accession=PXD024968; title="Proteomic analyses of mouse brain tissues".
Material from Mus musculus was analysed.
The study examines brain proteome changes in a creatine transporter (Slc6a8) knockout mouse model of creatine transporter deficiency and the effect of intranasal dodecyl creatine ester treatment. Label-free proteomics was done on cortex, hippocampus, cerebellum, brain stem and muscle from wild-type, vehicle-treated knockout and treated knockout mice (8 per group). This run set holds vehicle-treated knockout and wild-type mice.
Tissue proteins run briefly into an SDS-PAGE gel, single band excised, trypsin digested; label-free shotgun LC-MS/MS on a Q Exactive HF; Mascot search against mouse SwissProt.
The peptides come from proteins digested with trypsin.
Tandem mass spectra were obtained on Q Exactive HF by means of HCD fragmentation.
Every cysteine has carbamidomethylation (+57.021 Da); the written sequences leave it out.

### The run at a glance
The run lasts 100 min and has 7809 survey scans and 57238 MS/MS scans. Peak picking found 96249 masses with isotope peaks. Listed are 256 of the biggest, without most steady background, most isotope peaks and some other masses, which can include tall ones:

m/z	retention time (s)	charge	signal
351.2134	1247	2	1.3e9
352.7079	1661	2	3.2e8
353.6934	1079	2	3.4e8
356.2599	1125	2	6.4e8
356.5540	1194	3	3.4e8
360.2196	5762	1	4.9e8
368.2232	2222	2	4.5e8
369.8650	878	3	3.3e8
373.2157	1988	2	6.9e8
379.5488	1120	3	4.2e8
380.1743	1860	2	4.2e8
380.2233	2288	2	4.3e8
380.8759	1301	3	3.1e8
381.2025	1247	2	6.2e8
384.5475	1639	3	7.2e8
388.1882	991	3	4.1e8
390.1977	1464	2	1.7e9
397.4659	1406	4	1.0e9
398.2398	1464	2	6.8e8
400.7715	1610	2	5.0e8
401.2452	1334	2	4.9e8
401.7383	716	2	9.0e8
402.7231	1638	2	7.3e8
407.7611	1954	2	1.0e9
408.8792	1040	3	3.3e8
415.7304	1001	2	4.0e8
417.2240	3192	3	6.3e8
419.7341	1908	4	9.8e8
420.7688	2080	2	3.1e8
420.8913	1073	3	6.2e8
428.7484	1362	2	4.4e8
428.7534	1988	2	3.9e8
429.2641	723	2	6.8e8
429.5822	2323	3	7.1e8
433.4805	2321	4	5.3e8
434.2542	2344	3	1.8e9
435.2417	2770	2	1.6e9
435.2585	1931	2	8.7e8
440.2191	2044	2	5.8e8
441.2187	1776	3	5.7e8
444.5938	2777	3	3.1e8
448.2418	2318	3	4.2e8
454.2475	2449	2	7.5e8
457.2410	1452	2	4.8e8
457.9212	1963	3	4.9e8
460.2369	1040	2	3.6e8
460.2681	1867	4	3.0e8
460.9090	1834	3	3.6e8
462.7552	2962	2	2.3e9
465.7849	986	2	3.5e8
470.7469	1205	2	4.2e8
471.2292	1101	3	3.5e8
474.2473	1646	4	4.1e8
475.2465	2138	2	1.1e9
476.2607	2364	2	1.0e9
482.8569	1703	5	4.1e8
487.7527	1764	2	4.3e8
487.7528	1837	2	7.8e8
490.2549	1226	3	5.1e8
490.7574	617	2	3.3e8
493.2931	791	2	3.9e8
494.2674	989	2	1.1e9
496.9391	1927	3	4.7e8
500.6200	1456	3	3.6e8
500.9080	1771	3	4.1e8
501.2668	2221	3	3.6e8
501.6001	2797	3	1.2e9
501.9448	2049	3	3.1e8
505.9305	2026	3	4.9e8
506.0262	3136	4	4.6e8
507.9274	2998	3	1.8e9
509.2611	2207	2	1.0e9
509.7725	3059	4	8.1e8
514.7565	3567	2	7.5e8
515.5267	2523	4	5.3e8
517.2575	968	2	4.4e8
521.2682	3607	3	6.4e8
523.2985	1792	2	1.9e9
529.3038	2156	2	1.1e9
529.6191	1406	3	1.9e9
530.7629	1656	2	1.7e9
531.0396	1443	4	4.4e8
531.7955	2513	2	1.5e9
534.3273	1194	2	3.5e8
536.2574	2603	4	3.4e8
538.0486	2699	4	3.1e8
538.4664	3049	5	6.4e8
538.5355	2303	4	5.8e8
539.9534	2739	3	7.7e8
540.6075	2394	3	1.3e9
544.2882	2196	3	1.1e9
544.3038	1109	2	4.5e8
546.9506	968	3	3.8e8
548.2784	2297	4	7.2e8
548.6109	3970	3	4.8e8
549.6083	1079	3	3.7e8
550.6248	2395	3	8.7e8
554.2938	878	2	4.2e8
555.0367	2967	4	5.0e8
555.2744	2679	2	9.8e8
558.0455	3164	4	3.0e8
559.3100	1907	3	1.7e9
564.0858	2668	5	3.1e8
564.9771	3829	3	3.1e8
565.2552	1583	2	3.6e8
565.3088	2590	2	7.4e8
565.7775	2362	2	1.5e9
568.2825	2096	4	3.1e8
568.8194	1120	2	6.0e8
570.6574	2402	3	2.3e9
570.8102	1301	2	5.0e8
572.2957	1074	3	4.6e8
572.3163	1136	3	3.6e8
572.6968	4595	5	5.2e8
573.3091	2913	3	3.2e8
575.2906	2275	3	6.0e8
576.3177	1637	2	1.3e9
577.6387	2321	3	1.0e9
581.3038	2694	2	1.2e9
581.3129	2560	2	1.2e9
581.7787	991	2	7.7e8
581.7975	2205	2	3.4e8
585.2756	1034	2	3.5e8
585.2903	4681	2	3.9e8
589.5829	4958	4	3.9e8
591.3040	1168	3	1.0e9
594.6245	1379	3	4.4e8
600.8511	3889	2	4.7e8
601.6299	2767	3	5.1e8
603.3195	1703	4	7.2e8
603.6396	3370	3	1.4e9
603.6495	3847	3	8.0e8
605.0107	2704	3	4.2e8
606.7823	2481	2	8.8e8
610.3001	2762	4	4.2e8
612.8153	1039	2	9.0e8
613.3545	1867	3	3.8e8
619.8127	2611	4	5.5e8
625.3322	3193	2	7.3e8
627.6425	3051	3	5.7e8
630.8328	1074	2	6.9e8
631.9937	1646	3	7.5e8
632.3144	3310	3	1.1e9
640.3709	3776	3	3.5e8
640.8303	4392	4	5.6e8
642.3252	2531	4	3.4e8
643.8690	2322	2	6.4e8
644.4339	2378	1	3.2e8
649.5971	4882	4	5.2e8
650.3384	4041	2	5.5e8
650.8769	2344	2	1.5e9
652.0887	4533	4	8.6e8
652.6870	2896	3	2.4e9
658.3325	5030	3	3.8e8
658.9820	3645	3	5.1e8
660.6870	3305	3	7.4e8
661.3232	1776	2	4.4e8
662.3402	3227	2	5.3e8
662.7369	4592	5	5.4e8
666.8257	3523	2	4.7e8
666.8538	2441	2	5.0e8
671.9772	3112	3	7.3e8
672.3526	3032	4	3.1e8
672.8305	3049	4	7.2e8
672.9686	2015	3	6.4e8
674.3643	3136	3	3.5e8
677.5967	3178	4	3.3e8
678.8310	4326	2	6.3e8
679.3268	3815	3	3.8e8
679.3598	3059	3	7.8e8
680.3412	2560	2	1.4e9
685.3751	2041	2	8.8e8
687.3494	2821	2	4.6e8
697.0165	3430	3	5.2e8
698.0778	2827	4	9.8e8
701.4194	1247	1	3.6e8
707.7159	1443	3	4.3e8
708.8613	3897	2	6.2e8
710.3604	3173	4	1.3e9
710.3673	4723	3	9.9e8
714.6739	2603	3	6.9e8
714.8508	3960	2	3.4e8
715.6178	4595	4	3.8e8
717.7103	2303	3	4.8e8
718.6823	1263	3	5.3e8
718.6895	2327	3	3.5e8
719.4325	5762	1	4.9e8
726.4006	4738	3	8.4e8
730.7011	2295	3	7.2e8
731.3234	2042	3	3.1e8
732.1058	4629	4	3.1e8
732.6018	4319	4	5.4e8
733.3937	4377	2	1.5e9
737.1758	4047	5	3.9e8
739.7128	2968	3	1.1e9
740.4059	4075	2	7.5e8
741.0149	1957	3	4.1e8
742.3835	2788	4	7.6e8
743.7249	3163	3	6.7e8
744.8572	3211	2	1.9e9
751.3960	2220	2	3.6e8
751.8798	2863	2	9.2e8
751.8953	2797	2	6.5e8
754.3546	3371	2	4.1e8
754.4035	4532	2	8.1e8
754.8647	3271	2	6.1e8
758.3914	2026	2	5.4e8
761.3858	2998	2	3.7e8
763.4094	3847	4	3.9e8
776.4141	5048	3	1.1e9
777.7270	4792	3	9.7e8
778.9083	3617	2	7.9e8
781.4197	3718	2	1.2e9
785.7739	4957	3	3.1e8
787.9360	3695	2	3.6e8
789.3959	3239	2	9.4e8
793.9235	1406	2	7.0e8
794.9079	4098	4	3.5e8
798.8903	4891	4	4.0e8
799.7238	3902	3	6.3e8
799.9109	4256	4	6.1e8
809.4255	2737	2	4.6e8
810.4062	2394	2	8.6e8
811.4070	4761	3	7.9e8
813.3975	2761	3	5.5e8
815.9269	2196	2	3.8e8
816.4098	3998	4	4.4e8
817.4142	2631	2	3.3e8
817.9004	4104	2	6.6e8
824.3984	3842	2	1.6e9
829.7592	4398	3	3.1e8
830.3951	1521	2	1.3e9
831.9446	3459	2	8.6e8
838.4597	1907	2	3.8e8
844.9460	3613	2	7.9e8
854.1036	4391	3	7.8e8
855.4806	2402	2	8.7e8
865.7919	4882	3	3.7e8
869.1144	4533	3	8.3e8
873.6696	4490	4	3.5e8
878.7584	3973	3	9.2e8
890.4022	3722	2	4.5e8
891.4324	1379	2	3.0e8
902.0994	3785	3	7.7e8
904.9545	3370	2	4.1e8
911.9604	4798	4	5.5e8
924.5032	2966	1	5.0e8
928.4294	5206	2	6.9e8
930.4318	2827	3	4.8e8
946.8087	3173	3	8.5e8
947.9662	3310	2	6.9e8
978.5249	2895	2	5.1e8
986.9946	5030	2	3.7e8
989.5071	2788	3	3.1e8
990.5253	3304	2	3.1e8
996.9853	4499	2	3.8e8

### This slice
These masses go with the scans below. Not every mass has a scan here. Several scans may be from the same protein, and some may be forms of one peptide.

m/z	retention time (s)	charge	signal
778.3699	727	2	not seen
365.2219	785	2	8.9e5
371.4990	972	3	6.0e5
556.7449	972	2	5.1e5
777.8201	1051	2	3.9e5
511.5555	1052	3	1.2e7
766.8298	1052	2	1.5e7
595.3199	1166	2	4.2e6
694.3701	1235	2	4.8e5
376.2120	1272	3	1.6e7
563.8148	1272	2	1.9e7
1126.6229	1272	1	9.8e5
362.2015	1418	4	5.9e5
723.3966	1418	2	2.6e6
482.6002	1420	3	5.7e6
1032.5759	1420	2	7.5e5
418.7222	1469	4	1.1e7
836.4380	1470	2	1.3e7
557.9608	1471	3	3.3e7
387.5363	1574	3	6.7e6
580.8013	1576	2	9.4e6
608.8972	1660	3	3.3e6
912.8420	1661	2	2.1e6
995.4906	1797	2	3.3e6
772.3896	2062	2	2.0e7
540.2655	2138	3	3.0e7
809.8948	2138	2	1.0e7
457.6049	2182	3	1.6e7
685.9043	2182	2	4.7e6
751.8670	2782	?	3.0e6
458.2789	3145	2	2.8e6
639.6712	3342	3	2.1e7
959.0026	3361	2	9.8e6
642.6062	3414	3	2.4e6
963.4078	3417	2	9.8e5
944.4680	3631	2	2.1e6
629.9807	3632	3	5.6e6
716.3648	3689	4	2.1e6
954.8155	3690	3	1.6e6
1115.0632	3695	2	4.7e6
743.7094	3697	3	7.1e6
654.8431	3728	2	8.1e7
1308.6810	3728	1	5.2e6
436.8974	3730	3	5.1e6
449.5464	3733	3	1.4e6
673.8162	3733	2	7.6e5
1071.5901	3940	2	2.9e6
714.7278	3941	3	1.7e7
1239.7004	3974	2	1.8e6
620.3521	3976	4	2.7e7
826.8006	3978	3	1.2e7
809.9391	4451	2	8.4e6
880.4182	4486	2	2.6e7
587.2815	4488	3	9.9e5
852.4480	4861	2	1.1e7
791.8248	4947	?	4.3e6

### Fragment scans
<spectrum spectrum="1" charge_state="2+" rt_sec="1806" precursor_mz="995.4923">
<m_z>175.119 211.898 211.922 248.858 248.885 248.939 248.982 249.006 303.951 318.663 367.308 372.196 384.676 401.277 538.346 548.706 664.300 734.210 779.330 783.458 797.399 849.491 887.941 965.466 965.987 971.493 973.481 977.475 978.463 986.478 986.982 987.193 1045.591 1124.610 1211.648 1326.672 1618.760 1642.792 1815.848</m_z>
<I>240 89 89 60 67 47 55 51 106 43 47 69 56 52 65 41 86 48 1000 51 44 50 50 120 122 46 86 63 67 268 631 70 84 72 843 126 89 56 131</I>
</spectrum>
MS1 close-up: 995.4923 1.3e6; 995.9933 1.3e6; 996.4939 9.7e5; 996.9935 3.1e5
Best match: AGSRYEDSNNLGTSHLLR
Match probability: 90%
From: Cytochrome b-c1 complex subunit 2, mitochondrial (Uqcrc2, Q9DB77)
Assignments:
y1	175.119
y4	538.346
y7	783.458
y10	1124.610
y11	1211.648
y12	1326.672
y14	1618.760
y15^2	887.941
b4	372.196
b6	664.300
b7	779.330
b17	1815.848
parent-H2O^2	986.478
parent-NH3^2	986.982

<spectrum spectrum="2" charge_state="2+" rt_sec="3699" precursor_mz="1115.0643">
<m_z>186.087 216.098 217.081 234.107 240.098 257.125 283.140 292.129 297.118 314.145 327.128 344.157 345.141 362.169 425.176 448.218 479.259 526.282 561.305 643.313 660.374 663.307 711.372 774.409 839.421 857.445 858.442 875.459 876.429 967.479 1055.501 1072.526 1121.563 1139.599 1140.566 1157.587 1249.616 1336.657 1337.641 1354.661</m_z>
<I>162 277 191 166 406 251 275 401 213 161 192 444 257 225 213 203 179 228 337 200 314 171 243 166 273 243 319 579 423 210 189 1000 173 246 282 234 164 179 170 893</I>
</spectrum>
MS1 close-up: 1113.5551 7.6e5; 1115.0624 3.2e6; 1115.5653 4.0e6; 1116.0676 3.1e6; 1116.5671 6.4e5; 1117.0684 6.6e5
Best match: VIYQGVNTPGQPVSLEGQQQS
Match probability: 90%
From: Myosin-binding protein C, slow-type (Mybpc1, D3YU50)
Assignments:
y2	234.107
y3	362.169
y10	1072.526
y13	1354.661
b5	561.305
b6	660.374
b7	774.409
b8	875.459
b11	1157.587
y2-H2O	216.098
y2-NH3	217.081
y3-H2O	344.157
y3-NH3	345.141
y10-NH3	1055.501
y13-H2O	1336.657
y13-NH3	1337.641
b8-H2O	857.445
b8-NH3	858.442
b11-H2O	1139.599
b11-NH3	1140.566
internal QG	186.087
internal QQ	257.125
internal PGQ	283.140
internal YQ	292.129
internal GQQ	314.145
internal YQGV	448.218
internal PGQPV	479.259

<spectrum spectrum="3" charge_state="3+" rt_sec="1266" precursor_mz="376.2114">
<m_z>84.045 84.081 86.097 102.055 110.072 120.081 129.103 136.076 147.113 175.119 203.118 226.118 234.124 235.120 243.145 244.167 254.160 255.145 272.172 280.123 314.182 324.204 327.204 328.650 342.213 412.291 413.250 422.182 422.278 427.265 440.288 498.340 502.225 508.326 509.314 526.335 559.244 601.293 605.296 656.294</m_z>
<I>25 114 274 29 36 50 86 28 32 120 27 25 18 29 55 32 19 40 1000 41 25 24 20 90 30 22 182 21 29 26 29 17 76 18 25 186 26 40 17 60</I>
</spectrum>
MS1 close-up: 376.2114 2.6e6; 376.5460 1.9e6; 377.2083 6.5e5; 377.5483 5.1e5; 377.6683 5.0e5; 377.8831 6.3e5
Best match: NKVAIVDDPR
Match probability: 99%
From: Myosin-binding protein C, slow-type (Mybpc1, D3YU50)
Assignments:
y1	175.119
y2	272.172
y4	502.225
y5	601.293
b2	243.145
b3	342.213
b4	413.250
b5	526.335
y2-H2O	254.160
y2-NH3	255.145
b2-NH3	226.118
b3-H2O	324.204
b5-H2O	508.326
a5	498.340
internal KVAI	412.291
imm(K-NH3)	84.081
imm(L/I)	86.097

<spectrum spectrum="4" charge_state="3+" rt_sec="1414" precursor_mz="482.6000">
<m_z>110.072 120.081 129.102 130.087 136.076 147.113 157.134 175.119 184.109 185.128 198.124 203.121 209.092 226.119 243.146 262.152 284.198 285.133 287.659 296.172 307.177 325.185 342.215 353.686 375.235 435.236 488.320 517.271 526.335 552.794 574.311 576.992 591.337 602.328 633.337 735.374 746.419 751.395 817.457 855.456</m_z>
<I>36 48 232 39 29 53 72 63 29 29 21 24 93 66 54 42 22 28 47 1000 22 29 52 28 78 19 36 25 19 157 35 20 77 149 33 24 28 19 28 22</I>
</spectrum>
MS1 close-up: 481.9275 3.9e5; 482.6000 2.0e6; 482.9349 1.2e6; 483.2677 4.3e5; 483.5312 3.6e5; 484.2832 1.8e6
Relative to scan 3, this peptide measures about 319.17 Da heavier. Recurring here: that scan's b2, b3, b5 and y1. Shifted by that mass: scan 3's y2 to 591.337 (y4 here).
Best match: NKVAIVDDPRYR
Match probability: 99%
From: Myosin-binding protein C, slow-type (Mybpc1, D3YU50)
Assignments:
y1	175.119
y4	591.337
y4^2	296.172
y5^2	353.686
y8^2	517.271
y9^2	552.794
y10^2	602.328
b2	243.146
b3	342.215
b5	526.335
b8	855.456
y4-NH3	574.311
y4-NH3^2	287.659
b2-NH3	226.119
b3-NH3	325.185
b4-H2O^2	198.124
internal AI-CO	157.134
internal AI	185.128
internal VAI	284.198
imm(Y)	136.076

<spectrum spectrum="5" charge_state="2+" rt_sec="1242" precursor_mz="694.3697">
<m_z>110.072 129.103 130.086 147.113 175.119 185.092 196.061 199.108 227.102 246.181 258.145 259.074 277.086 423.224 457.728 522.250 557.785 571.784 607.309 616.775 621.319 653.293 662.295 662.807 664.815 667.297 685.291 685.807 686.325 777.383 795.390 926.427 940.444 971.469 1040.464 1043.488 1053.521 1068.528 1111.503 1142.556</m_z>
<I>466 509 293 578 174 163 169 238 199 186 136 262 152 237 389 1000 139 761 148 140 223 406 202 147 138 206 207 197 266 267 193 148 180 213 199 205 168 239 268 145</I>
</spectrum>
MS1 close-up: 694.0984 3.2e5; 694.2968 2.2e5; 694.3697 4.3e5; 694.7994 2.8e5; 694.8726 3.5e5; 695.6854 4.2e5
Best match: ARSEGLYHEVVK
Match probability: 90%
From: Histone-lysine N-methyltransferase Smyd1 (Smyd1, P97443)
Assignments:
y1	147.113
y2	246.181
b7	777.383
b8^2	457.728
b9	1043.488
b9^2	522.250
b10	1142.556
b10^2	571.784
b11^2	621.319
y1-H2O	129.103
y1-NH3	130.086
imm(H)	110.072

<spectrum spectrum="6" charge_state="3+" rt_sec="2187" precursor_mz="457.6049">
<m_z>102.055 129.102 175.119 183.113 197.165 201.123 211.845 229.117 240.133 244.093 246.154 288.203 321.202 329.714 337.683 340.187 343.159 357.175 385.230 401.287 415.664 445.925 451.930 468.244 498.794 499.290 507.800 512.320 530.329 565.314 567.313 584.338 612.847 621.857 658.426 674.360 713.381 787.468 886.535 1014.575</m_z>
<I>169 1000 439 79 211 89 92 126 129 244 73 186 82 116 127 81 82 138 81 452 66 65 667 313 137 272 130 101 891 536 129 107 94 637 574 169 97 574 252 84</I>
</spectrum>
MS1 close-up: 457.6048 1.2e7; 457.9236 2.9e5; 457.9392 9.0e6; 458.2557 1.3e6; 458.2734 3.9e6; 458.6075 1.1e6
Best match: KLDQVEKELLR
Match probability: 99%
From: ATP synthase peripheral stalk subunit OSCP, mitochondrial (Atp5po, Q9DB20)
Assignments:
y1	175.119
y2	288.203
y3	401.287
y4	530.329
y5	658.426
y5^2	329.714
y6	787.468
y7	886.535
y8^2	507.800
y9^2	565.314
y10^2	621.857
b5	584.338
b6	713.381
y4-H2O	512.320
y5-NH3^2	321.202
y6-H2O^2	385.230
y8-H2O^2	498.794
y8-NH3^2	499.290
y10-H2O^2	612.847
b3-NH3	340.187
b4-NH3	468.244
b5-NH3	567.313
parent-NH3^3	451.930
internal LD-CO	201.123
internal LD	229.117
internal DQ	244.093
internal DQV	343.159
internal LDQ	357.175
imm(E)	102.055

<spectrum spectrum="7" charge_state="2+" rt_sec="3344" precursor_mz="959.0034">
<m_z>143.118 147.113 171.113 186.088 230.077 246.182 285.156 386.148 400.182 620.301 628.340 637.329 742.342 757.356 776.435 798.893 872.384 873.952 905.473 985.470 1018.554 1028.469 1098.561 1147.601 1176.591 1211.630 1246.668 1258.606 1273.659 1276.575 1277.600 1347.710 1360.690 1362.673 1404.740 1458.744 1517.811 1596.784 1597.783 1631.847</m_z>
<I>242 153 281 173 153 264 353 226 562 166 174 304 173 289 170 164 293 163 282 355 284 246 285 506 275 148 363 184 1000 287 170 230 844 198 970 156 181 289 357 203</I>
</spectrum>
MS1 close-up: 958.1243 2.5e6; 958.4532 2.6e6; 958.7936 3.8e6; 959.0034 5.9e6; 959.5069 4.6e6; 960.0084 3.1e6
Best match: AVNDLGTVEIECKLEVK
Match probability: 99%
From: Myosin-binding protein C, slow-type (Mybpc1, D3YU50)
Assignments:
y1	147.113
y2	246.182
y6	776.435
y7	905.473
y8	1018.554
y9	1147.601
y10	1246.668
y11	1347.710
y12	1404.740
y13	1517.811
y15^2	873.952
b2	171.113
b3	285.156
b4	400.182
a2	143.118
internal ND	230.077
Likely interfering peptide: KYESAYGTQFTPCQLLLDHANNSSK (3+), giving y6 620.301, b6 742.342, y7 757.356, y8 872.384, y9 985.470, b9 1028.469, y11 1211.630, b11 1276.575, y14 1596.784

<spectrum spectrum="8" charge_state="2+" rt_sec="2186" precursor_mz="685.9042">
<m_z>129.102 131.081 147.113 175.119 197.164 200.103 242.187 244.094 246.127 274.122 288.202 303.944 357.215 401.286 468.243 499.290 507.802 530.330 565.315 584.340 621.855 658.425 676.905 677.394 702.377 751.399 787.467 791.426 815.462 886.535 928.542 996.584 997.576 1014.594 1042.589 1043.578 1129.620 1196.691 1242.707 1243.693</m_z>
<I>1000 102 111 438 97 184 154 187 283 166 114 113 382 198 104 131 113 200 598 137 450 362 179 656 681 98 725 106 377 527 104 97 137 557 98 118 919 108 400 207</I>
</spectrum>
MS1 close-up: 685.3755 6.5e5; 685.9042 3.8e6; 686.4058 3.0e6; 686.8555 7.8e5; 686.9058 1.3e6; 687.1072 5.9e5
Same neutral mass as scan 6, in a different charge state and at about the same time. Shared peaks include scan 6's y3, y4, y5, y6, y7, y8^2, y9^2 and y10^2.
Best match: KLDQVEKELLR
Match probability: 99%
From: ATP synthase peripheral stalk subunit OSCP, mitochondrial (Atp5po, Q9DB20)
Assignments:
y1	175.119
y2	288.202
y3	401.286
y4	530.330
y5	658.425
y6	787.467
y7	886.535
y8	1014.594
y8^2	507.802
y9	1129.620
y9^2	565.315
y10	1242.707
y10^2	621.855
b2	242.187
b3	357.215
b5	584.340
b10	1196.691
y8-H2O	996.584
y8-NH3	997.576
y8-NH3^2	499.290
b4-NH3	468.243
parent-H2O^2	676.905
parent-NH3^2	677.394
internal DQ	244.094
Likely interfering peptide: GAAQNIIPASTGAAK (2+), giving y1 147.113, b3 200.103, y8 702.377, y9 815.462, y10 928.542, y11 1042.589

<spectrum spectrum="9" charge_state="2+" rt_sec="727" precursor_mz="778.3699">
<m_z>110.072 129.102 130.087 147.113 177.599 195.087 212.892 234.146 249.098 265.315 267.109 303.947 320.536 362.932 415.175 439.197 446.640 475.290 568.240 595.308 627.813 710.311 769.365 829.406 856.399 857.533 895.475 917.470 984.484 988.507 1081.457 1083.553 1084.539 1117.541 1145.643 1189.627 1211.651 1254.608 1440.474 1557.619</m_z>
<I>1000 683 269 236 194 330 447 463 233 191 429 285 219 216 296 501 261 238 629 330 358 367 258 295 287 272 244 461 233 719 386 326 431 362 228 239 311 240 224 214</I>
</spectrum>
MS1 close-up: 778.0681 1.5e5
Best match: TAEHEAAQQDLQSK
Match probability: 99%
From: Kinectin (Ktn1, Q61595)
Assignments:
y1	147.113
y2	234.146
y4	475.290
y8	917.470
y9	988.507
y10	1117.541
y11	1254.608
y11^2	627.813
b4	439.197
b5	568.240
b7	710.311
b10	1081.457
y1-H2O	129.102
y1-NH3	130.087
y7-NH3	829.406
parent-H2O^2	769.365
internal EH-H2O	249.098
internal EH	267.109
imm(H)	110.072

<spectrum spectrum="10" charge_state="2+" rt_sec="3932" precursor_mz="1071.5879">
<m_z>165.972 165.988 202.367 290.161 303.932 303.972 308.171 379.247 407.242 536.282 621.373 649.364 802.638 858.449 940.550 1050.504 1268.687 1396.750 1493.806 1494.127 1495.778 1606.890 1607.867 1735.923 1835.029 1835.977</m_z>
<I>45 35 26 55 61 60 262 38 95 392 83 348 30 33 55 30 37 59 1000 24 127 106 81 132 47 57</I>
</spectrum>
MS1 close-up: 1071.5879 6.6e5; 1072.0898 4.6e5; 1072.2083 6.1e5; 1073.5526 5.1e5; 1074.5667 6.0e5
Best match: GIHVEIPGAQAESLGPLQVAR
Match probability: 90%
From: Electron transfer flavoprotein subunit beta (Etfb, Q9DCW4)
Assignments:
y9	940.550
y12	1268.687
y14	1396.750
y15	1493.806
y16	1606.890
y17	1735.923
b3	308.171
b4	407.242
b5	536.282
b6	649.364
b3-H2O	290.161
a4	379.247
a6	621.373

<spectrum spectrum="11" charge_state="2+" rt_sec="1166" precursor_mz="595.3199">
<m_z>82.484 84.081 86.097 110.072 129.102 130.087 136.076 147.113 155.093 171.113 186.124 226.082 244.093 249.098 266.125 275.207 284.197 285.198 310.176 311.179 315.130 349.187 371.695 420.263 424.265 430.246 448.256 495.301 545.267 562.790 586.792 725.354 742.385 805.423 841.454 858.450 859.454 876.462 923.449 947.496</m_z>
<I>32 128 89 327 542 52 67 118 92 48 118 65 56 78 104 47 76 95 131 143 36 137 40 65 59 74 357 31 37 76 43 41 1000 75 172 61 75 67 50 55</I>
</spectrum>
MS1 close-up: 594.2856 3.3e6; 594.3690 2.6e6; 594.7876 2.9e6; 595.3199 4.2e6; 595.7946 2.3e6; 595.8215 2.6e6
Best match: YGKVPNENIR
Match probability: 60%
Alternative assignments: anything else (40%)
From: Histone-lysine N-methyltransferase Smyd1 (Smyd1, P97443), if the peptide is right
Assignments:
y6	742.385
y6^2	371.695
y7	841.454
b3	349.187
b4	448.256
y6-NH3	725.354
b4-H2O	430.246
a4	420.263
imm(K-NH3)	84.081
imm(L/I)	86.097
imm(Y)	136.076

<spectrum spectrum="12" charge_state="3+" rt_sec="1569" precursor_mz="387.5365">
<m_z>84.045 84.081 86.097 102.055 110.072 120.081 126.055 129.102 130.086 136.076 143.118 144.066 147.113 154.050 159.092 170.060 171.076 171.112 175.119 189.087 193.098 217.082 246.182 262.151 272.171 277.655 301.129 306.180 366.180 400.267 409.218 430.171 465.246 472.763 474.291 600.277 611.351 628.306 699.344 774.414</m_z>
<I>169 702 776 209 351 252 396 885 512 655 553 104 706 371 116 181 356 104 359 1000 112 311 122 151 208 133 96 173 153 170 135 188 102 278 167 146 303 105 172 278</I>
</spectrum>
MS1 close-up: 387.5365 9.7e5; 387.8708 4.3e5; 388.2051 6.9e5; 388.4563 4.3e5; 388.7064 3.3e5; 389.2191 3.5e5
Best match: SEGLYHEVVK
Match probability: 99%
From: Histone-lysine N-methyltransferase Smyd1 (Smyd1, P97443)
Assignments:
y1	147.113
y2	246.182
y4	474.291
y5	611.351
y5^2	306.180
y6	774.414
y8^2	472.763
b2	217.082
y1-H2O	129.102
y1-NH3	130.086
a2	189.087
internal GL-CO	143.118
internal GL	171.112
internal YH	301.129
internal HEV	366.180
internal YHE	430.171
internal HEVV	465.246
imm(E-H2O)	84.045
imm(K-NH3)	84.081
imm(L/I)	86.097
imm(E)	102.055
imm(H)	110.072
imm(Y)	136.076

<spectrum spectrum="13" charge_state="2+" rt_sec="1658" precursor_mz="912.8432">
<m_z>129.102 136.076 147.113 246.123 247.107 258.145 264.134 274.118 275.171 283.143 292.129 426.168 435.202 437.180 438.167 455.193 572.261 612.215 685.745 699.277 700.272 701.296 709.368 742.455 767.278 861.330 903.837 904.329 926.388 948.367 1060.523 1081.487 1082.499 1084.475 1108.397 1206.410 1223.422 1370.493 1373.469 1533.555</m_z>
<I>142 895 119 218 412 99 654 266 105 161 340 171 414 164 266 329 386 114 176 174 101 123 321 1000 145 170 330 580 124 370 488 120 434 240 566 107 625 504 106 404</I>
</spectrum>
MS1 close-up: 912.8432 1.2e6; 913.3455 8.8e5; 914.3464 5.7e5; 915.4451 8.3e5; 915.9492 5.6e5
Best match: QYYFDCSCEHCQK
Match probability: 99%
From: Histone-lysine N-methyltransferase Smyd1 (Smyd1, P97443)
Assignments:
y1	147.113
y2	275.171
y3	435.202
y4	572.261
y6	861.330
y7	948.367
y8	1108.397
y9	1223.422
y9^2	612.215
y10	1370.493
y10^2	685.745
y11	1533.555
y11^2	767.278
b2	292.129
b3	455.193
y1-H2O	129.102
y2-NH3	258.145
b2-H2O	274.118
b3-H2O	437.180
b3-NH3	438.167
b5-H2O	699.277
a2	264.134
parent-H2O^2	903.837
parent-NH3^2	904.329
internal YFD	426.168
imm(Y)	136.076

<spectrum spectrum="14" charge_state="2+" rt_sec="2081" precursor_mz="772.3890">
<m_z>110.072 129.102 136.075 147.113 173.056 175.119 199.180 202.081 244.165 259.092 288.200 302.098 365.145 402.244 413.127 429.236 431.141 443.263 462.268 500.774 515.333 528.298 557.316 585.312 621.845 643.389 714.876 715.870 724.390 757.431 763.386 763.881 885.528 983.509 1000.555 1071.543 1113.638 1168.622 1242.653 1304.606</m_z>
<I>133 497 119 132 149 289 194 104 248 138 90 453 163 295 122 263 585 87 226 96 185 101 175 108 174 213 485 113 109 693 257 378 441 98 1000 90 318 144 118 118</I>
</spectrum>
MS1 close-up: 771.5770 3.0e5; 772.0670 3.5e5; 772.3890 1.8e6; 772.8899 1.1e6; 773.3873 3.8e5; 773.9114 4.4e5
Best match: DGEEIDKNQINIR
Match probability: 99%
From: Myosin-binding protein C, slow-type (Mybpc1, D3YU50)
Assignments:
y1	175.119
y2	288.200
y3	402.244
y4	515.333
y5	643.389
y6	757.431
y7	885.528
y7^2	443.263
y8	1000.555
y8^2	500.774
y9	1113.638
y9^2	557.316
y10^2	621.845
y12^2	714.876
b2	173.056
b3	302.098
b4	431.141
b4-H2O	413.127
parent-H2O^2	763.386
parent-NH3^2	763.881
internal EE	259.092

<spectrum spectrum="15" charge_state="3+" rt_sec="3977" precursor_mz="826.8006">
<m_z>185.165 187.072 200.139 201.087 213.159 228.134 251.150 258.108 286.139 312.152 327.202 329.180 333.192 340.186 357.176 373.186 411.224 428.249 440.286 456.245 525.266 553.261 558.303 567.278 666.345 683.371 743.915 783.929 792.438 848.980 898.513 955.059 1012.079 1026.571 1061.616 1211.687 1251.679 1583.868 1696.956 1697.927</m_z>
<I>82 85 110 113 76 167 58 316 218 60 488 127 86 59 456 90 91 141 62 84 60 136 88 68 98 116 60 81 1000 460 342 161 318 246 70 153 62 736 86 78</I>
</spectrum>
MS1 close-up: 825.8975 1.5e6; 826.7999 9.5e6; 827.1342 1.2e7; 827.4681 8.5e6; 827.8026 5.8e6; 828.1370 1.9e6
Best match: VGEAVNLVIPFQGKPRPELTWK
Match probability: 99%
From: Myosin-binding protein C, slow-type (Mybpc1, D3YU50)
Assignments:
y2	333.192
y8	1026.571
y10	1211.687
y12^2	743.915
y13	1583.868
y13^2	792.438
y14	1696.956
y14^2	848.980
y15^2	898.513
y16^2	955.059
y17^2	1012.079
y18^2	1061.616
b3	286.139
b4	357.176
b5	456.245
b7	683.371
y13-NH3^2	783.929
b6-NH3	553.261
b7-NH3	666.345
a4	329.180
a5	428.249
internal LV-CO	185.165
internal GE	187.072
internal NL-CO	200.139
internal EA	201.087
internal LV	213.159
internal NL	228.134
internal GEA	258.108
internal VNL	327.202
internal PEL	340.186
internal PFQ	373.186
internal NLVI	440.286
internal PFQGK	558.303

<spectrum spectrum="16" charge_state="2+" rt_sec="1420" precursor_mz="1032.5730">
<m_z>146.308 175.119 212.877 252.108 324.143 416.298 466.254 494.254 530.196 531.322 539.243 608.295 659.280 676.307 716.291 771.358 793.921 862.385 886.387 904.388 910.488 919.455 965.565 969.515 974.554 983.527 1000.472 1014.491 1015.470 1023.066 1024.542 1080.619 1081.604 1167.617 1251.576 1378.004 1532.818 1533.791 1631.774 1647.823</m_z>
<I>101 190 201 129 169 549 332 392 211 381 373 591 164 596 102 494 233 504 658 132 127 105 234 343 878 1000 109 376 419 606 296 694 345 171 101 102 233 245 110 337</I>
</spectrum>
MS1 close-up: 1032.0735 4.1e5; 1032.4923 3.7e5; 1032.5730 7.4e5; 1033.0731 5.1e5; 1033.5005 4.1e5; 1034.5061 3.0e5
Best match: AKQSDQVSFVSLIEDLKR with an M+1 precursor
Match probability: 35%
Alternative assignments: anything else (65%)
From: Kinectin (Ktn1, Q61595), if the peptide is right
Assignments:
y1	175.119
y3	416.298
y4	531.322
b15	1647.823

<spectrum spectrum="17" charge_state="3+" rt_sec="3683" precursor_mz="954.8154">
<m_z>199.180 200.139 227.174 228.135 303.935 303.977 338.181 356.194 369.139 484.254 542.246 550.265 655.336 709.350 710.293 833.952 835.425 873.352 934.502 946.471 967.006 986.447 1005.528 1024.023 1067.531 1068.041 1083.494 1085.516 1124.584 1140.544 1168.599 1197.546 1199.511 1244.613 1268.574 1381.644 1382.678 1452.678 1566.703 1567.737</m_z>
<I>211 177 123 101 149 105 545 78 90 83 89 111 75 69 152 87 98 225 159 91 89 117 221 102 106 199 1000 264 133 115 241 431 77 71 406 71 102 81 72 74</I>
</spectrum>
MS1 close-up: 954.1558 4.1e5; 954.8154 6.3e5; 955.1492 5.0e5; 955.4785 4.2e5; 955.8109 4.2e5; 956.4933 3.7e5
Best match: IIENLHDVAYKNALANPLYCPDYR
Match probability: 99%
From: Cytochrome b-c1 complex subunit 2, mitochondrial (Uqcrc2, Q9DB77)
Assignments:
y2	338.181
y4	550.265
y5	710.293
y6	873.352
y7	986.447
y8	1083.494
y8^2	542.246
y9	1197.546
y10	1268.574
y11	1381.644
y12	1452.678
y19^2	1140.544
b2	227.174
b7	835.425
b8	934.502
b9	1005.528
b10	1168.599
a2	199.180
internal NL-CO	200.139
internal NL	228.135

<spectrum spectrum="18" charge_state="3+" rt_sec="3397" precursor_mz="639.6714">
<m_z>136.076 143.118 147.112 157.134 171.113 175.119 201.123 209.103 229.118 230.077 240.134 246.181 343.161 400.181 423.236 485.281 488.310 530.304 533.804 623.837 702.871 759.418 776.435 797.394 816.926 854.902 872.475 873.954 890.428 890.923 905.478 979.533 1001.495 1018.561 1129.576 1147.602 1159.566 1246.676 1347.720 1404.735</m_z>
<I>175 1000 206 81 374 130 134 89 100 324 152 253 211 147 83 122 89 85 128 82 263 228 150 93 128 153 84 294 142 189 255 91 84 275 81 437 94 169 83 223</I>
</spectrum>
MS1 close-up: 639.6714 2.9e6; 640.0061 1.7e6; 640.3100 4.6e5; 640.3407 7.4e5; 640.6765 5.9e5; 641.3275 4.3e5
Same neutral mass as scan 7, at another charge. The peaks in common include scan 7's y6, y7, y8, y9, y10, y11, y12 and y15^2.
Best match: AVNDLGTVEIECKLEVK
Match probability: 99%
From: Myosin-binding protein C, slow-type (Mybpc1, D3YU50)
Assignments:
y1	147.112
y2	246.181
y4	488.310
y6	776.435
y7	905.478
y8	1018.561
y9	1147.602
y10	1246.676
y10^2	623.837
y11	1347.720
y12	1404.735
y12^2	702.871
y13^2	759.418
y14^2	816.926
y15^2	873.954
b2	171.113
b4	400.181
y9-H2O	1129.576
a2	143.118
internal TV	201.123
internal DL	229.118
internal ND	230.077
internal NDL	343.161

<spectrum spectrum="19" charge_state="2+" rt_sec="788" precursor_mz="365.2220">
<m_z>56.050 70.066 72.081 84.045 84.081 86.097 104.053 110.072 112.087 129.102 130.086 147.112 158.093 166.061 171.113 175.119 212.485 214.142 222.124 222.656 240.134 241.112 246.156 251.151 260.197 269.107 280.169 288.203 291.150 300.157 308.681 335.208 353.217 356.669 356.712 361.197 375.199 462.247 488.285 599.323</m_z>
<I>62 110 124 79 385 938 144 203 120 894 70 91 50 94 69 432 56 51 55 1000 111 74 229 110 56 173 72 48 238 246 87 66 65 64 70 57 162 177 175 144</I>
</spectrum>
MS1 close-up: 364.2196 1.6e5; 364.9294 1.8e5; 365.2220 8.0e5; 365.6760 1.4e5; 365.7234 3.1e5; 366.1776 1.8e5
Best match: KAAAAAAR
Match probability: 30%
Alternative assignments: anything else (70%)
From: CREB/ATF bZIP transcription factor (Crebzf, Q91ZR3), if the peptide is right
Assignments:
y1	175.119
y2	246.156
y1-NH3	158.093
parent-NH3^2	356.712
imm(K-NH3)	84.081
imm(R-NH3)	112.087

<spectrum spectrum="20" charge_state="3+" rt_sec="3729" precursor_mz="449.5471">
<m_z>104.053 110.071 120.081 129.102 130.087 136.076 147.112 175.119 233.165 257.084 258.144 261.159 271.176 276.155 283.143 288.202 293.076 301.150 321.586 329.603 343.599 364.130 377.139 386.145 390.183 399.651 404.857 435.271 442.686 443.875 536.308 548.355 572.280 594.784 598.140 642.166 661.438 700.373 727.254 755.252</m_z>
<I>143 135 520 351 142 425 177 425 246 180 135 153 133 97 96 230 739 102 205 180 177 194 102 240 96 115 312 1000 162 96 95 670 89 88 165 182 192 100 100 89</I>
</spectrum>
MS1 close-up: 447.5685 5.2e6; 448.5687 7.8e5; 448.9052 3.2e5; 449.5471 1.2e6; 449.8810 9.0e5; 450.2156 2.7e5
Best match: NSETDTIIFIR with a calcium ion in place of two protons (+37.947 Da); the site is not settled
Match probability: 90%
From: Myosin-binding protein C, slow-type (Mybpc1, D3YU50)
Assignments:
y1	175.119
y2	288.202
y3	435.271
y4	548.355
y5	661.438
y2-NH3	271.176
parent-NH3^3	443.875
imm(F)	120.081

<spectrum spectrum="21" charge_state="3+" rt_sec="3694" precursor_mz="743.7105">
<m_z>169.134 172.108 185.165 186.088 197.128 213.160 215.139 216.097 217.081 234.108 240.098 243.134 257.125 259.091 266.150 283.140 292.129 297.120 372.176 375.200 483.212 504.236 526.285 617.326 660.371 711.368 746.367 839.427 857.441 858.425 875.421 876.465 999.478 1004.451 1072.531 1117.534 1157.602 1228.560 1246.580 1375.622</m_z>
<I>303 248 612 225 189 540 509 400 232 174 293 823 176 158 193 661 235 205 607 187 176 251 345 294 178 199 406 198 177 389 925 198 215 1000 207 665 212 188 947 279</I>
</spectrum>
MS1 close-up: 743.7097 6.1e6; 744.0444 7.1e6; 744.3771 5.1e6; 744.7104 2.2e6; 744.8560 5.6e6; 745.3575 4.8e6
The same neutral mass as scan 2, in a different charge state and at about the same time. Shared peaks include scan 2's b6, b11, y2 and y10.
Best match: VIYQGVNTPGQPVSLEGQQQS
Match probability: 60%
Alternative assignments: anything else (40%)
From: Myosin-binding protein C, slow-type (Mybpc1, D3YU50), if the peptide is right
Assignments:
y2	234.108
y10	1072.531
b2	213.160
b6	660.371
b11	1157.602
y2-H2O	216.097
y2-NH3	217.081
b8-H2O	857.441
b8-NH3	858.425
a2	185.165
internal PGQ	283.140
internal PVSLE	526.285

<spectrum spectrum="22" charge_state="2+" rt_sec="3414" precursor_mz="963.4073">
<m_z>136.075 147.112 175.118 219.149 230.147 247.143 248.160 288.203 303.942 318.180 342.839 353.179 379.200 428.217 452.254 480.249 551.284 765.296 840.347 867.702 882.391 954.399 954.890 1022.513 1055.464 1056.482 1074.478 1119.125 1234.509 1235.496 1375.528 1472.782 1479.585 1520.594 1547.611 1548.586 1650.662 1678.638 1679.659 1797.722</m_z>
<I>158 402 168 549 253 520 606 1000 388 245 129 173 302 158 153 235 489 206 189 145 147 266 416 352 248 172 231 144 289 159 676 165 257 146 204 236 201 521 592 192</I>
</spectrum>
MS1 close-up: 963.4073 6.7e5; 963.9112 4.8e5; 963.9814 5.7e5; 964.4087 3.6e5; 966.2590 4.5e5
Best match: VFAENMCGLSEDATMTK and a sodium ion in place of a proton (+21.982 Da), position not fixed by the fragments
Match probability: 90%
From: Myosin-binding protein C, slow-type (Mybpc1, D3YU50)
Assignments:
y1	147.112
y2	248.160
y3	379.200
y4	480.249
y5	551.284
y10	1074.478
y11	1234.509
y13	1479.585
y15	1679.659
y15^2	840.347
b2	247.143
b3	318.180
b12	1375.528
b14	1547.611
b15	1678.638
y2-H2O	230.147
a2	219.149
a15	1650.662
parent-H2O^2	954.399
parent-NH3^2	954.890

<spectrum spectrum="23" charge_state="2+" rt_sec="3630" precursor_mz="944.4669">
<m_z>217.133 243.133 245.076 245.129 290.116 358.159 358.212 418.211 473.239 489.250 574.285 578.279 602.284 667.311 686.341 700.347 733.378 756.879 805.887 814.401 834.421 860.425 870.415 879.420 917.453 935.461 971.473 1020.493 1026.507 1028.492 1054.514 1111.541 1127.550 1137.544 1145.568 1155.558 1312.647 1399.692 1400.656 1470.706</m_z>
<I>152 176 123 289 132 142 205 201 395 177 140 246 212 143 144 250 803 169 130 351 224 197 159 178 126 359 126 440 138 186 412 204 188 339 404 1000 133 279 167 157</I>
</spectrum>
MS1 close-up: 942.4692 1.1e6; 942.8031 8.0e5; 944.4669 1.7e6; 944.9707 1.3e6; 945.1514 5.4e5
Best match: KSMAASGNLGHTPFLDEL
Match probability: 99%
From: Cytochrome b-c1 complex subunit 2, mitochondrial (Uqcrc2, Q9DB77)
Assignments:
y6	733.378
y7	834.421
y8	971.473
y9	1028.492
y12	1312.647
y14	1470.706
b4	418.211
b5	489.250
b9	860.425
b10	917.453
b11	1054.514
b12	1155.558
b12^2	578.279
b14	1399.692
b14^2	700.347
b15^2	756.879
b16^2	814.401
y2-H2O	243.133
y3-H2O	358.159
b12-H2O	1137.544
b16-NH3^2	805.887
b17-NH3^2	870.415
a11	1026.507
parent-H2O^2	935.461
internal PF-CO	217.133
internal DE	245.076
internal PF	245.129
internal SMA	290.116
internal PFL	358.212
internal PFLD	473.239
internal PFLDE	602.284

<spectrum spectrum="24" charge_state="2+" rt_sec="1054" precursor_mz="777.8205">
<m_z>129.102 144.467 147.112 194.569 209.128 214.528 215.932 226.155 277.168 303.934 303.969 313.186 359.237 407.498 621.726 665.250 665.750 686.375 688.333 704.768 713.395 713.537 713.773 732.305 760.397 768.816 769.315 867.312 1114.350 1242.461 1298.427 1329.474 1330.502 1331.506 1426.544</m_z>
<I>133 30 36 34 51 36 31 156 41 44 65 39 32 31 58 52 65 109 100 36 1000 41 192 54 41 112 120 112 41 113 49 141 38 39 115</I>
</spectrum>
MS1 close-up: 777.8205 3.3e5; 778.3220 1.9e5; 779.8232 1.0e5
Best match: unknown

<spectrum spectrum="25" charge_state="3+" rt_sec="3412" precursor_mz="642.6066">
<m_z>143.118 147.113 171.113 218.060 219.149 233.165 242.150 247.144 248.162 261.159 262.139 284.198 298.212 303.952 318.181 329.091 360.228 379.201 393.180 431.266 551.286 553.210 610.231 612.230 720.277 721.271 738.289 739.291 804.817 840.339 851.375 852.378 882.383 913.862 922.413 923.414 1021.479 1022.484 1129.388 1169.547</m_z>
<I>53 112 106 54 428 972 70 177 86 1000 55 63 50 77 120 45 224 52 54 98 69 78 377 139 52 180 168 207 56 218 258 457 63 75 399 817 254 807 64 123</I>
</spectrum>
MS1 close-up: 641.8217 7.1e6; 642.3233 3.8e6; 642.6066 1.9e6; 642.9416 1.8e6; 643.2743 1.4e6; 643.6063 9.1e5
Best match: VFAENMCGLSEDATMTK with a sodium ion in place of a proton (+21.982 Da) (unlocalised)
Match probability: 40%
Alternative assignments: anything else (60%)
From: Myosin-binding protein C, slow-type (Mybpc1, D3YU50), if the peptide is right
Assignments:
y1	147.113
y2	248.162
y3	379.201
y5	551.286
y14^2	804.817
y15^2	840.339
b2	247.144
b3	318.181
a2	219.149

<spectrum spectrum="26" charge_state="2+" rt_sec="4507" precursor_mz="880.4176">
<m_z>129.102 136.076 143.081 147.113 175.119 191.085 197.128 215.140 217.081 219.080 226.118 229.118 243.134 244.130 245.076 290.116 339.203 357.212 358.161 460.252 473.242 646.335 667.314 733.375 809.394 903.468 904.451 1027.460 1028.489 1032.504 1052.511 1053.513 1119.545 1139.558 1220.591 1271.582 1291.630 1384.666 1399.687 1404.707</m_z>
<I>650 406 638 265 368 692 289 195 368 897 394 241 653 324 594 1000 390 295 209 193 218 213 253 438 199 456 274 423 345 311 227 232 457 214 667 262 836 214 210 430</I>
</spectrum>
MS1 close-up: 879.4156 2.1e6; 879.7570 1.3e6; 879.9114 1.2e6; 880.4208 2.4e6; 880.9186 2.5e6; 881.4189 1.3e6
Compared with scan 23, this peptide measures about 128.10 Da lighter. Shared peaks include that scan's y6. Shifted by that mass: that scan's b4 to 290.116 (b3 here), b12 to 1027.460 (b11 here), b14 to 1271.582 (b13 here).
Best match: SMAASGNLGHTPFLDEL
Match probability: 90%
From: Cytochrome b-c1 complex subunit 2, mitochondrial (Uqcrc2, Q9DB77)
Assignments:
y6	733.375
y13	1399.687
b2	219.080
b3	290.116
b11	1027.460
b13	1271.582
b14	1384.666
y2-H2O	243.134
y3-H2O	358.161
a2	191.085
internal PFLD	473.242

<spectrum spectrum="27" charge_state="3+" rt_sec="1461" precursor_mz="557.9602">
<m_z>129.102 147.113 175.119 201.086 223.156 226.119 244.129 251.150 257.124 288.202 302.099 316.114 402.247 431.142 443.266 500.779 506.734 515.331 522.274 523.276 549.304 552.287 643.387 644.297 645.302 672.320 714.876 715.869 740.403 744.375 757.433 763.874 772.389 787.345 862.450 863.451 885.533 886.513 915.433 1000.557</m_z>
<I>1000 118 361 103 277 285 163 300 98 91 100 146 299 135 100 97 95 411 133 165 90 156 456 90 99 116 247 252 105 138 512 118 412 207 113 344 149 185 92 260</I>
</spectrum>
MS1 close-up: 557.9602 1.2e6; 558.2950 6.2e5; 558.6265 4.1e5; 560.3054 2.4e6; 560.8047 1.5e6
Against scan 14, the neutral mass is about 128.10 Da heavier. Recurring here: scan 14's y4, y5, y6, y7, y7^2, y8, y8^2 and y12^2.
Best match: KDGEEIDKNQINIR
Match probability: 99%
From: Myosin-binding protein C, slow-type (Mybpc1, D3YU50)
Assignments:
y1	175.119
y2	288.202
y3	402.247
y4	515.331
y5	643.387
y6	757.433
y7	885.533
y7^2	443.266
y8	1000.557
y8^2	500.779
y12^2	714.876
y13^2	772.389
b2	244.129
b6	672.320
b7	787.345
b8	915.433
y6-NH3	740.403
y13-NH3^2	763.874
b2-H2O	226.119
b9-NH3^2	506.734
parent-NH3^3	552.287
internal DGE	302.099
internal GEE	316.114
internal DGEE	431.142

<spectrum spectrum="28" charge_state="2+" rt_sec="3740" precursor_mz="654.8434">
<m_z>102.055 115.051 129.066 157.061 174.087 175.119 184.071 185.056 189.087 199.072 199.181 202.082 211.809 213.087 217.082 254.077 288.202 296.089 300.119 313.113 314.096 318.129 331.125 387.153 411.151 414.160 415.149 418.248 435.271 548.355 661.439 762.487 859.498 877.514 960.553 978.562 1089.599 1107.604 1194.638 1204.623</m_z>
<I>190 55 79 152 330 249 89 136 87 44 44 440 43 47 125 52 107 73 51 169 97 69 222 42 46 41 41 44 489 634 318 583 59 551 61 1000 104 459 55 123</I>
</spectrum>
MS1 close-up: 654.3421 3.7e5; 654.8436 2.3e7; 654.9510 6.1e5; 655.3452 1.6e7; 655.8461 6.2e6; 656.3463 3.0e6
Against scan 20, the neutral mass is about 37.95 Da lighter. Recurring here: scan 20's y1, y2, y3, y4 and y5.
Best match: NSETDTIIFIR
Match probability: 99%
From: Myosin-binding protein C, slow-type (Mybpc1, D3YU50)
Assignments:
y1	175.119
y2	288.202
y3	435.271
y4	548.355
y5	661.439
y6	762.487
y7	877.514
y8	978.562
y9	1107.604
y10	1194.638
b2	202.082
b3	331.125
y3-NH3	418.248
y7-H2O	859.498
y8-H2O	960.553
y9-H2O	1089.599
b2-H2O	184.071
b2-NH3	185.056
b3-H2O	313.113
b3-NH3	314.096
b4-H2O	414.160
b4-NH3	415.149
a2	174.087
internal SE-CO	189.087
internal SE-H2O	199.072
internal SE	217.082
internal SET-H2O	300.119
internal SET	318.129
imm(E)	102.055

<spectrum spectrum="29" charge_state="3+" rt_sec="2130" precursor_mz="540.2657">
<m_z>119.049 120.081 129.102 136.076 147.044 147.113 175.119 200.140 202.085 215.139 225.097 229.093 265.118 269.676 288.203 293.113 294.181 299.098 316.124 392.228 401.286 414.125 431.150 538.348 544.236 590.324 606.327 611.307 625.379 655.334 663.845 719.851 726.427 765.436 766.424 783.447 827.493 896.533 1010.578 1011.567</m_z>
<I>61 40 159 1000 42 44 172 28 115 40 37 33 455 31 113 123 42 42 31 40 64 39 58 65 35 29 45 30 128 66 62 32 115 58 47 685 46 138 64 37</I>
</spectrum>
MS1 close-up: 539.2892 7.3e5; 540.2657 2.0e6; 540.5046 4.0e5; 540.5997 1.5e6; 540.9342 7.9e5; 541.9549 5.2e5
Against scan 1, the neutral mass is about 371.19 Da lighter. Shared peaks include that scan's y1, y4 and y7. Shifted by that mass: scan 1's b6 to 293.113 (b2 here).
Best match: YEDSNNLGTSHLLR
Match probability: 99%
From: Cytochrome b-c1 complex subunit 2, mitochondrial (Uqcrc2, Q9DB77)
Assignments:
y1	175.119
y2	288.203
y3	401.286
y4	538.348
y4^2	269.676
y5	625.379
y6	726.427
y7	783.447
y7^2	392.228
y8	896.533
y9	1010.578
y11^2	606.327
y12^2	663.845
b2	293.113
y7-H2O	765.436
y7-NH3	766.424
y12-NH3^2	655.334
y13-NH3^2	719.851
a2	265.118
internal SH	225.097
internal NN	229.093
internal SNN	316.124
internal DSNN	431.150
imm(Y)	136.076

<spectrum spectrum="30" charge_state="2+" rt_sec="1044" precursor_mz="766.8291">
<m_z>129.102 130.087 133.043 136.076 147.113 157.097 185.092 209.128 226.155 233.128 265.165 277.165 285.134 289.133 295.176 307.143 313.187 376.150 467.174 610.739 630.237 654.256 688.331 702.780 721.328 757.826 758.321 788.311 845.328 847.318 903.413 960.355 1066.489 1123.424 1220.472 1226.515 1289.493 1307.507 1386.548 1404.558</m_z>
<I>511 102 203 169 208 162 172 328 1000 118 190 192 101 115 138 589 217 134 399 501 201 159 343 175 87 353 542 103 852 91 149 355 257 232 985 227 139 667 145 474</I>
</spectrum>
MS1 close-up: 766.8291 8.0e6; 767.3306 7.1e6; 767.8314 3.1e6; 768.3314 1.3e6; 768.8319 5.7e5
Best match: KPSPYDGGTYCCK
Match probability: 99%
From: Myosin-binding protein C, slow-type (Mybpc1, D3YU50)
Assignments:
y1	147.113
y2	307.143
y3	467.174
y4	630.237
y6	788.311
y7	845.328
y8	960.355
y9	1123.424
y10	1220.472
y10^2	610.739
y11	1307.507
y11^2	654.256
y12	1404.558
y12^2	702.780
b2	226.155
b3	313.187
b6	688.331
b9	903.413
b10	1066.489
b11	1226.515
b12	1386.548
y1-H2O	129.102
y1-NH3	130.087
y2-H2O	289.133
y11-H2O	1289.493
b2-NH3	209.128
b3-H2O	295.176
parent-H2O^2	757.826
parent-NH3^2	758.321
internal PS-CO	157.097
internal PS	185.092
internal PYD	376.150
imm(C(cam))	133.043
imm(Y)	136.076

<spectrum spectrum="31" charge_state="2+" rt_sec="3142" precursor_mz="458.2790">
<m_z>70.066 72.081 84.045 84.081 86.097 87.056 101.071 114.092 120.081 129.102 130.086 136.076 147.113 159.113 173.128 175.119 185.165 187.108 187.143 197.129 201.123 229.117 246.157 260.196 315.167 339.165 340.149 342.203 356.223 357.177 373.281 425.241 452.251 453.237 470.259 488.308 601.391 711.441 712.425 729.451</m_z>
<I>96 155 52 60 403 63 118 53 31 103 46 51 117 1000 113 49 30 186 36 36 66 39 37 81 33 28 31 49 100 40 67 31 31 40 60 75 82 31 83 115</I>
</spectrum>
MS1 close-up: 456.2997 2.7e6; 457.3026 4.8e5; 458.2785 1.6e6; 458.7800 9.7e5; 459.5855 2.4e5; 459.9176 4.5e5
Best match: SVQIDLLK
Match probability: 99%
From: Caveolae-associated protein 4 (Cavin4, A2AMM0)
Assignments:
y1	147.113
y2	260.196
y3	373.281
y4	488.308
y5	601.391
y6	729.451
b2	187.108
b3	315.167
y1-H2O	129.102
y1-NH3	130.086
y6-H2O	711.441
y6-NH3	712.425
y6-H2O^2	356.223
a2	159.113
internal ID-CO	201.123
internal ID	229.117
internal IDL	342.203
internal QID	357.177
internal QIDL	470.259
imm(V)	72.081
imm(Q-NH3)	84.045
imm(K-NH3)	84.081
imm(L/I)	86.097
imm(Q)	101.071

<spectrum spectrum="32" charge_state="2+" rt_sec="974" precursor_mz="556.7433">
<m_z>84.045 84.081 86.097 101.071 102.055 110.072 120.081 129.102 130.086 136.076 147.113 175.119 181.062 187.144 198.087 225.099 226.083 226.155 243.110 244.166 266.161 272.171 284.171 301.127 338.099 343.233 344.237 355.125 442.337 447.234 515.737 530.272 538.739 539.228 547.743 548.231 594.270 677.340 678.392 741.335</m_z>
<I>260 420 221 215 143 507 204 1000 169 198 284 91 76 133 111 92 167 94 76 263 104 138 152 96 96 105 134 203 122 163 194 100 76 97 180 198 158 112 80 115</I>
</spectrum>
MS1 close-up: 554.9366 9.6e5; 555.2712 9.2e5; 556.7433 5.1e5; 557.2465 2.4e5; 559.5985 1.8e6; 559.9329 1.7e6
Best match: QNEFM(ox)YHK
Match probability: 99%
From: Histone-lysine N-methyltransferase Smyd1 (Smyd1, P97443)
Assignments:
y1	147.113
y2	284.171
y3	447.234
y4	594.270
y5	741.335
b2	243.110
y1-H2O	129.102
y1-NH3	130.086
y2-H2O	266.161
y4-CH4SO	530.272
y5-CH4SO	677.340
b2-H2O	225.099
b2-NH3	226.083
b3-NH3	355.125
a1	101.071
parent-H2O^2	547.743
parent-NH3^2	548.231
internal YH	301.127
imm(E-H2O)	84.045
imm(K-NH3)	84.081
imm(E)	102.055
imm(H)	110.072
imm(F)	120.081
imm(Y)	136.076

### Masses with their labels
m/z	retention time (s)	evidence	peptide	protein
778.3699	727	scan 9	TAEHEAAQQDLQSK	Ktn1
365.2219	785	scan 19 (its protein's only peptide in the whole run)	KAAAAAAR (only a guess)	Crebzf, if the peptide is right (rests on one peptide)
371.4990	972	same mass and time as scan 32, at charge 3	QNEFM(ox)YHK	Smyd1
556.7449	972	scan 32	QNEFM(ox)YHK	Smyd1
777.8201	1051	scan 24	unassigned	-
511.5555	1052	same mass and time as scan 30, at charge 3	KPSPYDGGTYCCK	Mybpc1
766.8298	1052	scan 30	KPSPYDGGTYCCK	Mybpc1
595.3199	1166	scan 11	YGKVPNENIR (uncertain)	Smyd1, if the peptide is right
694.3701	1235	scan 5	ARSEGLYHEVVK	Smyd1
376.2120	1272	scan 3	NKVAIVDDPR	Mybpc1
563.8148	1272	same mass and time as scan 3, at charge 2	NKVAIVDDPR	Mybpc1
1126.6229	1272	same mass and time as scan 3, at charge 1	NKVAIVDDPR	Mybpc1
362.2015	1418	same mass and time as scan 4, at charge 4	NKVAIVDDPRYR	Mybpc1
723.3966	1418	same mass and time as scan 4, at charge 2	NKVAIVDDPRYR	Mybpc1
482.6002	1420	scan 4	NKVAIVDDPRYR	Mybpc1
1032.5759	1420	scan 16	AKQSDQVSFVSLIEDLKR with an M+1 precursor (only a guess)	Ktn1, if the peptide is right
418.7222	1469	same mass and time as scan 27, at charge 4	KDGEEIDKNQINIR	Mybpc1
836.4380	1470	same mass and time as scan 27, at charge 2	KDGEEIDKNQINIR	Mybpc1
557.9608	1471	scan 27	KDGEEIDKNQINIR	Mybpc1
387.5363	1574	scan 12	SEGLYHEVVK	Smyd1
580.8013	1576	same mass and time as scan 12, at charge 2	SEGLYHEVVK	Smyd1
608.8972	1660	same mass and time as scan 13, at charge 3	QYYFDCSCEHCQK	Smyd1
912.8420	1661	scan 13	QYYFDCSCEHCQK	Smyd1
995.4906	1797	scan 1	AGSRYEDSNNLGTSHLLR	Uqcrc2
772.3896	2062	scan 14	DGEEIDKNQINIR	Mybpc1
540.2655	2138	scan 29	YEDSNNLGTSHLLR	Uqcrc2
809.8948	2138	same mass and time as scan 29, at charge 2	YEDSNNLGTSHLLR	Uqcrc2
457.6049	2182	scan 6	KLDQVEKELLR	Atp5po
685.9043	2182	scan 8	KLDQVEKELLR	Atp5po
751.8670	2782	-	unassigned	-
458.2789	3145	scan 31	SVQIDLLK	Cavin4
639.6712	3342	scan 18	AVNDLGTVEIECKLEVK	Mybpc1
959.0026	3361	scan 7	AVNDLGTVEIECKLEVK	Mybpc1
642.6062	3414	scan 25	VFAENMCGLSEDATMTK + a sodium ion in place of a proton (+21.982 Da) (site open) (only a guess)	Mybpc1, if the peptide is right
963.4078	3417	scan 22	VFAENMCGLSEDATMTK and a sodium ion in place of a proton (+21.982 Da), position not fixed by the fragments	Mybpc1
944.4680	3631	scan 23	KSMAASGNLGHTPFLDEL	Uqcrc2
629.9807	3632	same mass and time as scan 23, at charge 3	KSMAASGNLGHTPFLDEL	Uqcrc2
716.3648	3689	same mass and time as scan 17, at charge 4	IIENLHDVAYKNALANPLYCPDYR	Uqcrc2
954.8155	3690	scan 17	IIENLHDVAYKNALANPLYCPDYR	Uqcrc2
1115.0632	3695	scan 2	VIYQGVNTPGQPVSLEGQQQS	Mybpc1
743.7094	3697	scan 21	VIYQGVNTPGQPVSLEGQQQS (uncertain)	Mybpc1, if the peptide is right
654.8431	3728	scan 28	NSETDTIIFIR	Mybpc1
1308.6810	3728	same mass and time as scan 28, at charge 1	NSETDTIIFIR	Mybpc1
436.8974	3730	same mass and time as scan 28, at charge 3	NSETDTIIFIR	Mybpc1
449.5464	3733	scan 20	NSETDTIIFIR with a calcium ion in place of two protons (+37.947 Da) (unlocalised)	Mybpc1
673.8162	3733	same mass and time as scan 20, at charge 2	NSETDTIIFIR + a calcium ion in place of two protons (+37.947 Da) (site open)	Mybpc1
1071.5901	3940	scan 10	GIHVEIPGAQAESLGPLQVAR	Etfb
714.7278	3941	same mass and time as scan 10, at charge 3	GIHVEIPGAQAESLGPLQVAR	Etfb
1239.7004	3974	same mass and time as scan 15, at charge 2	VGEAVNLVIPFQGKPRPELTWK	Mybpc1
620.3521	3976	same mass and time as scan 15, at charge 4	VGEAVNLVIPFQGKPRPELTWK	Mybpc1
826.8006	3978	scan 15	VGEAVNLVIPFQGKPRPELTWK	Mybpc1
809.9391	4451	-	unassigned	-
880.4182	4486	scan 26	SMAASGNLGHTPFLDEL	Uqcrc2
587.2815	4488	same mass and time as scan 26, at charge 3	SMAASGNLGHTPFLDEL	Uqcrc2
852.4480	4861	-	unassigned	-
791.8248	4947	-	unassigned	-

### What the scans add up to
- Scans 1, 17, 23, 26 and 29: 5 peptides of Cytochrome b-c1 complex subunit 2, mitochondrial (Uqcrc2, Q9DB77). These scans cover residues 67-84, 173-196 and 436-453 of its 453 residues.
- Scans 2, 3, 4, 7, 14, 15, 18, 20, 22, 27, 28 and 30: 10 peptides of Myosin-binding protein C, slow-type (Mybpc1, D3YU50). These scans cover residues 822-868, 974-990, 1052-1063 and 1077-1127 of its 1127 residues. Scans 21 and 25 may belong here too.
- Scans 5, 12, 13 and 32: 4 peptides of Histone-lysine N-methyltransferase Smyd1 (Smyd1, P97443). These scans cover residues 269-281, 319-330 and 453-460 of its 490 residues. Scan 11 may belong here too.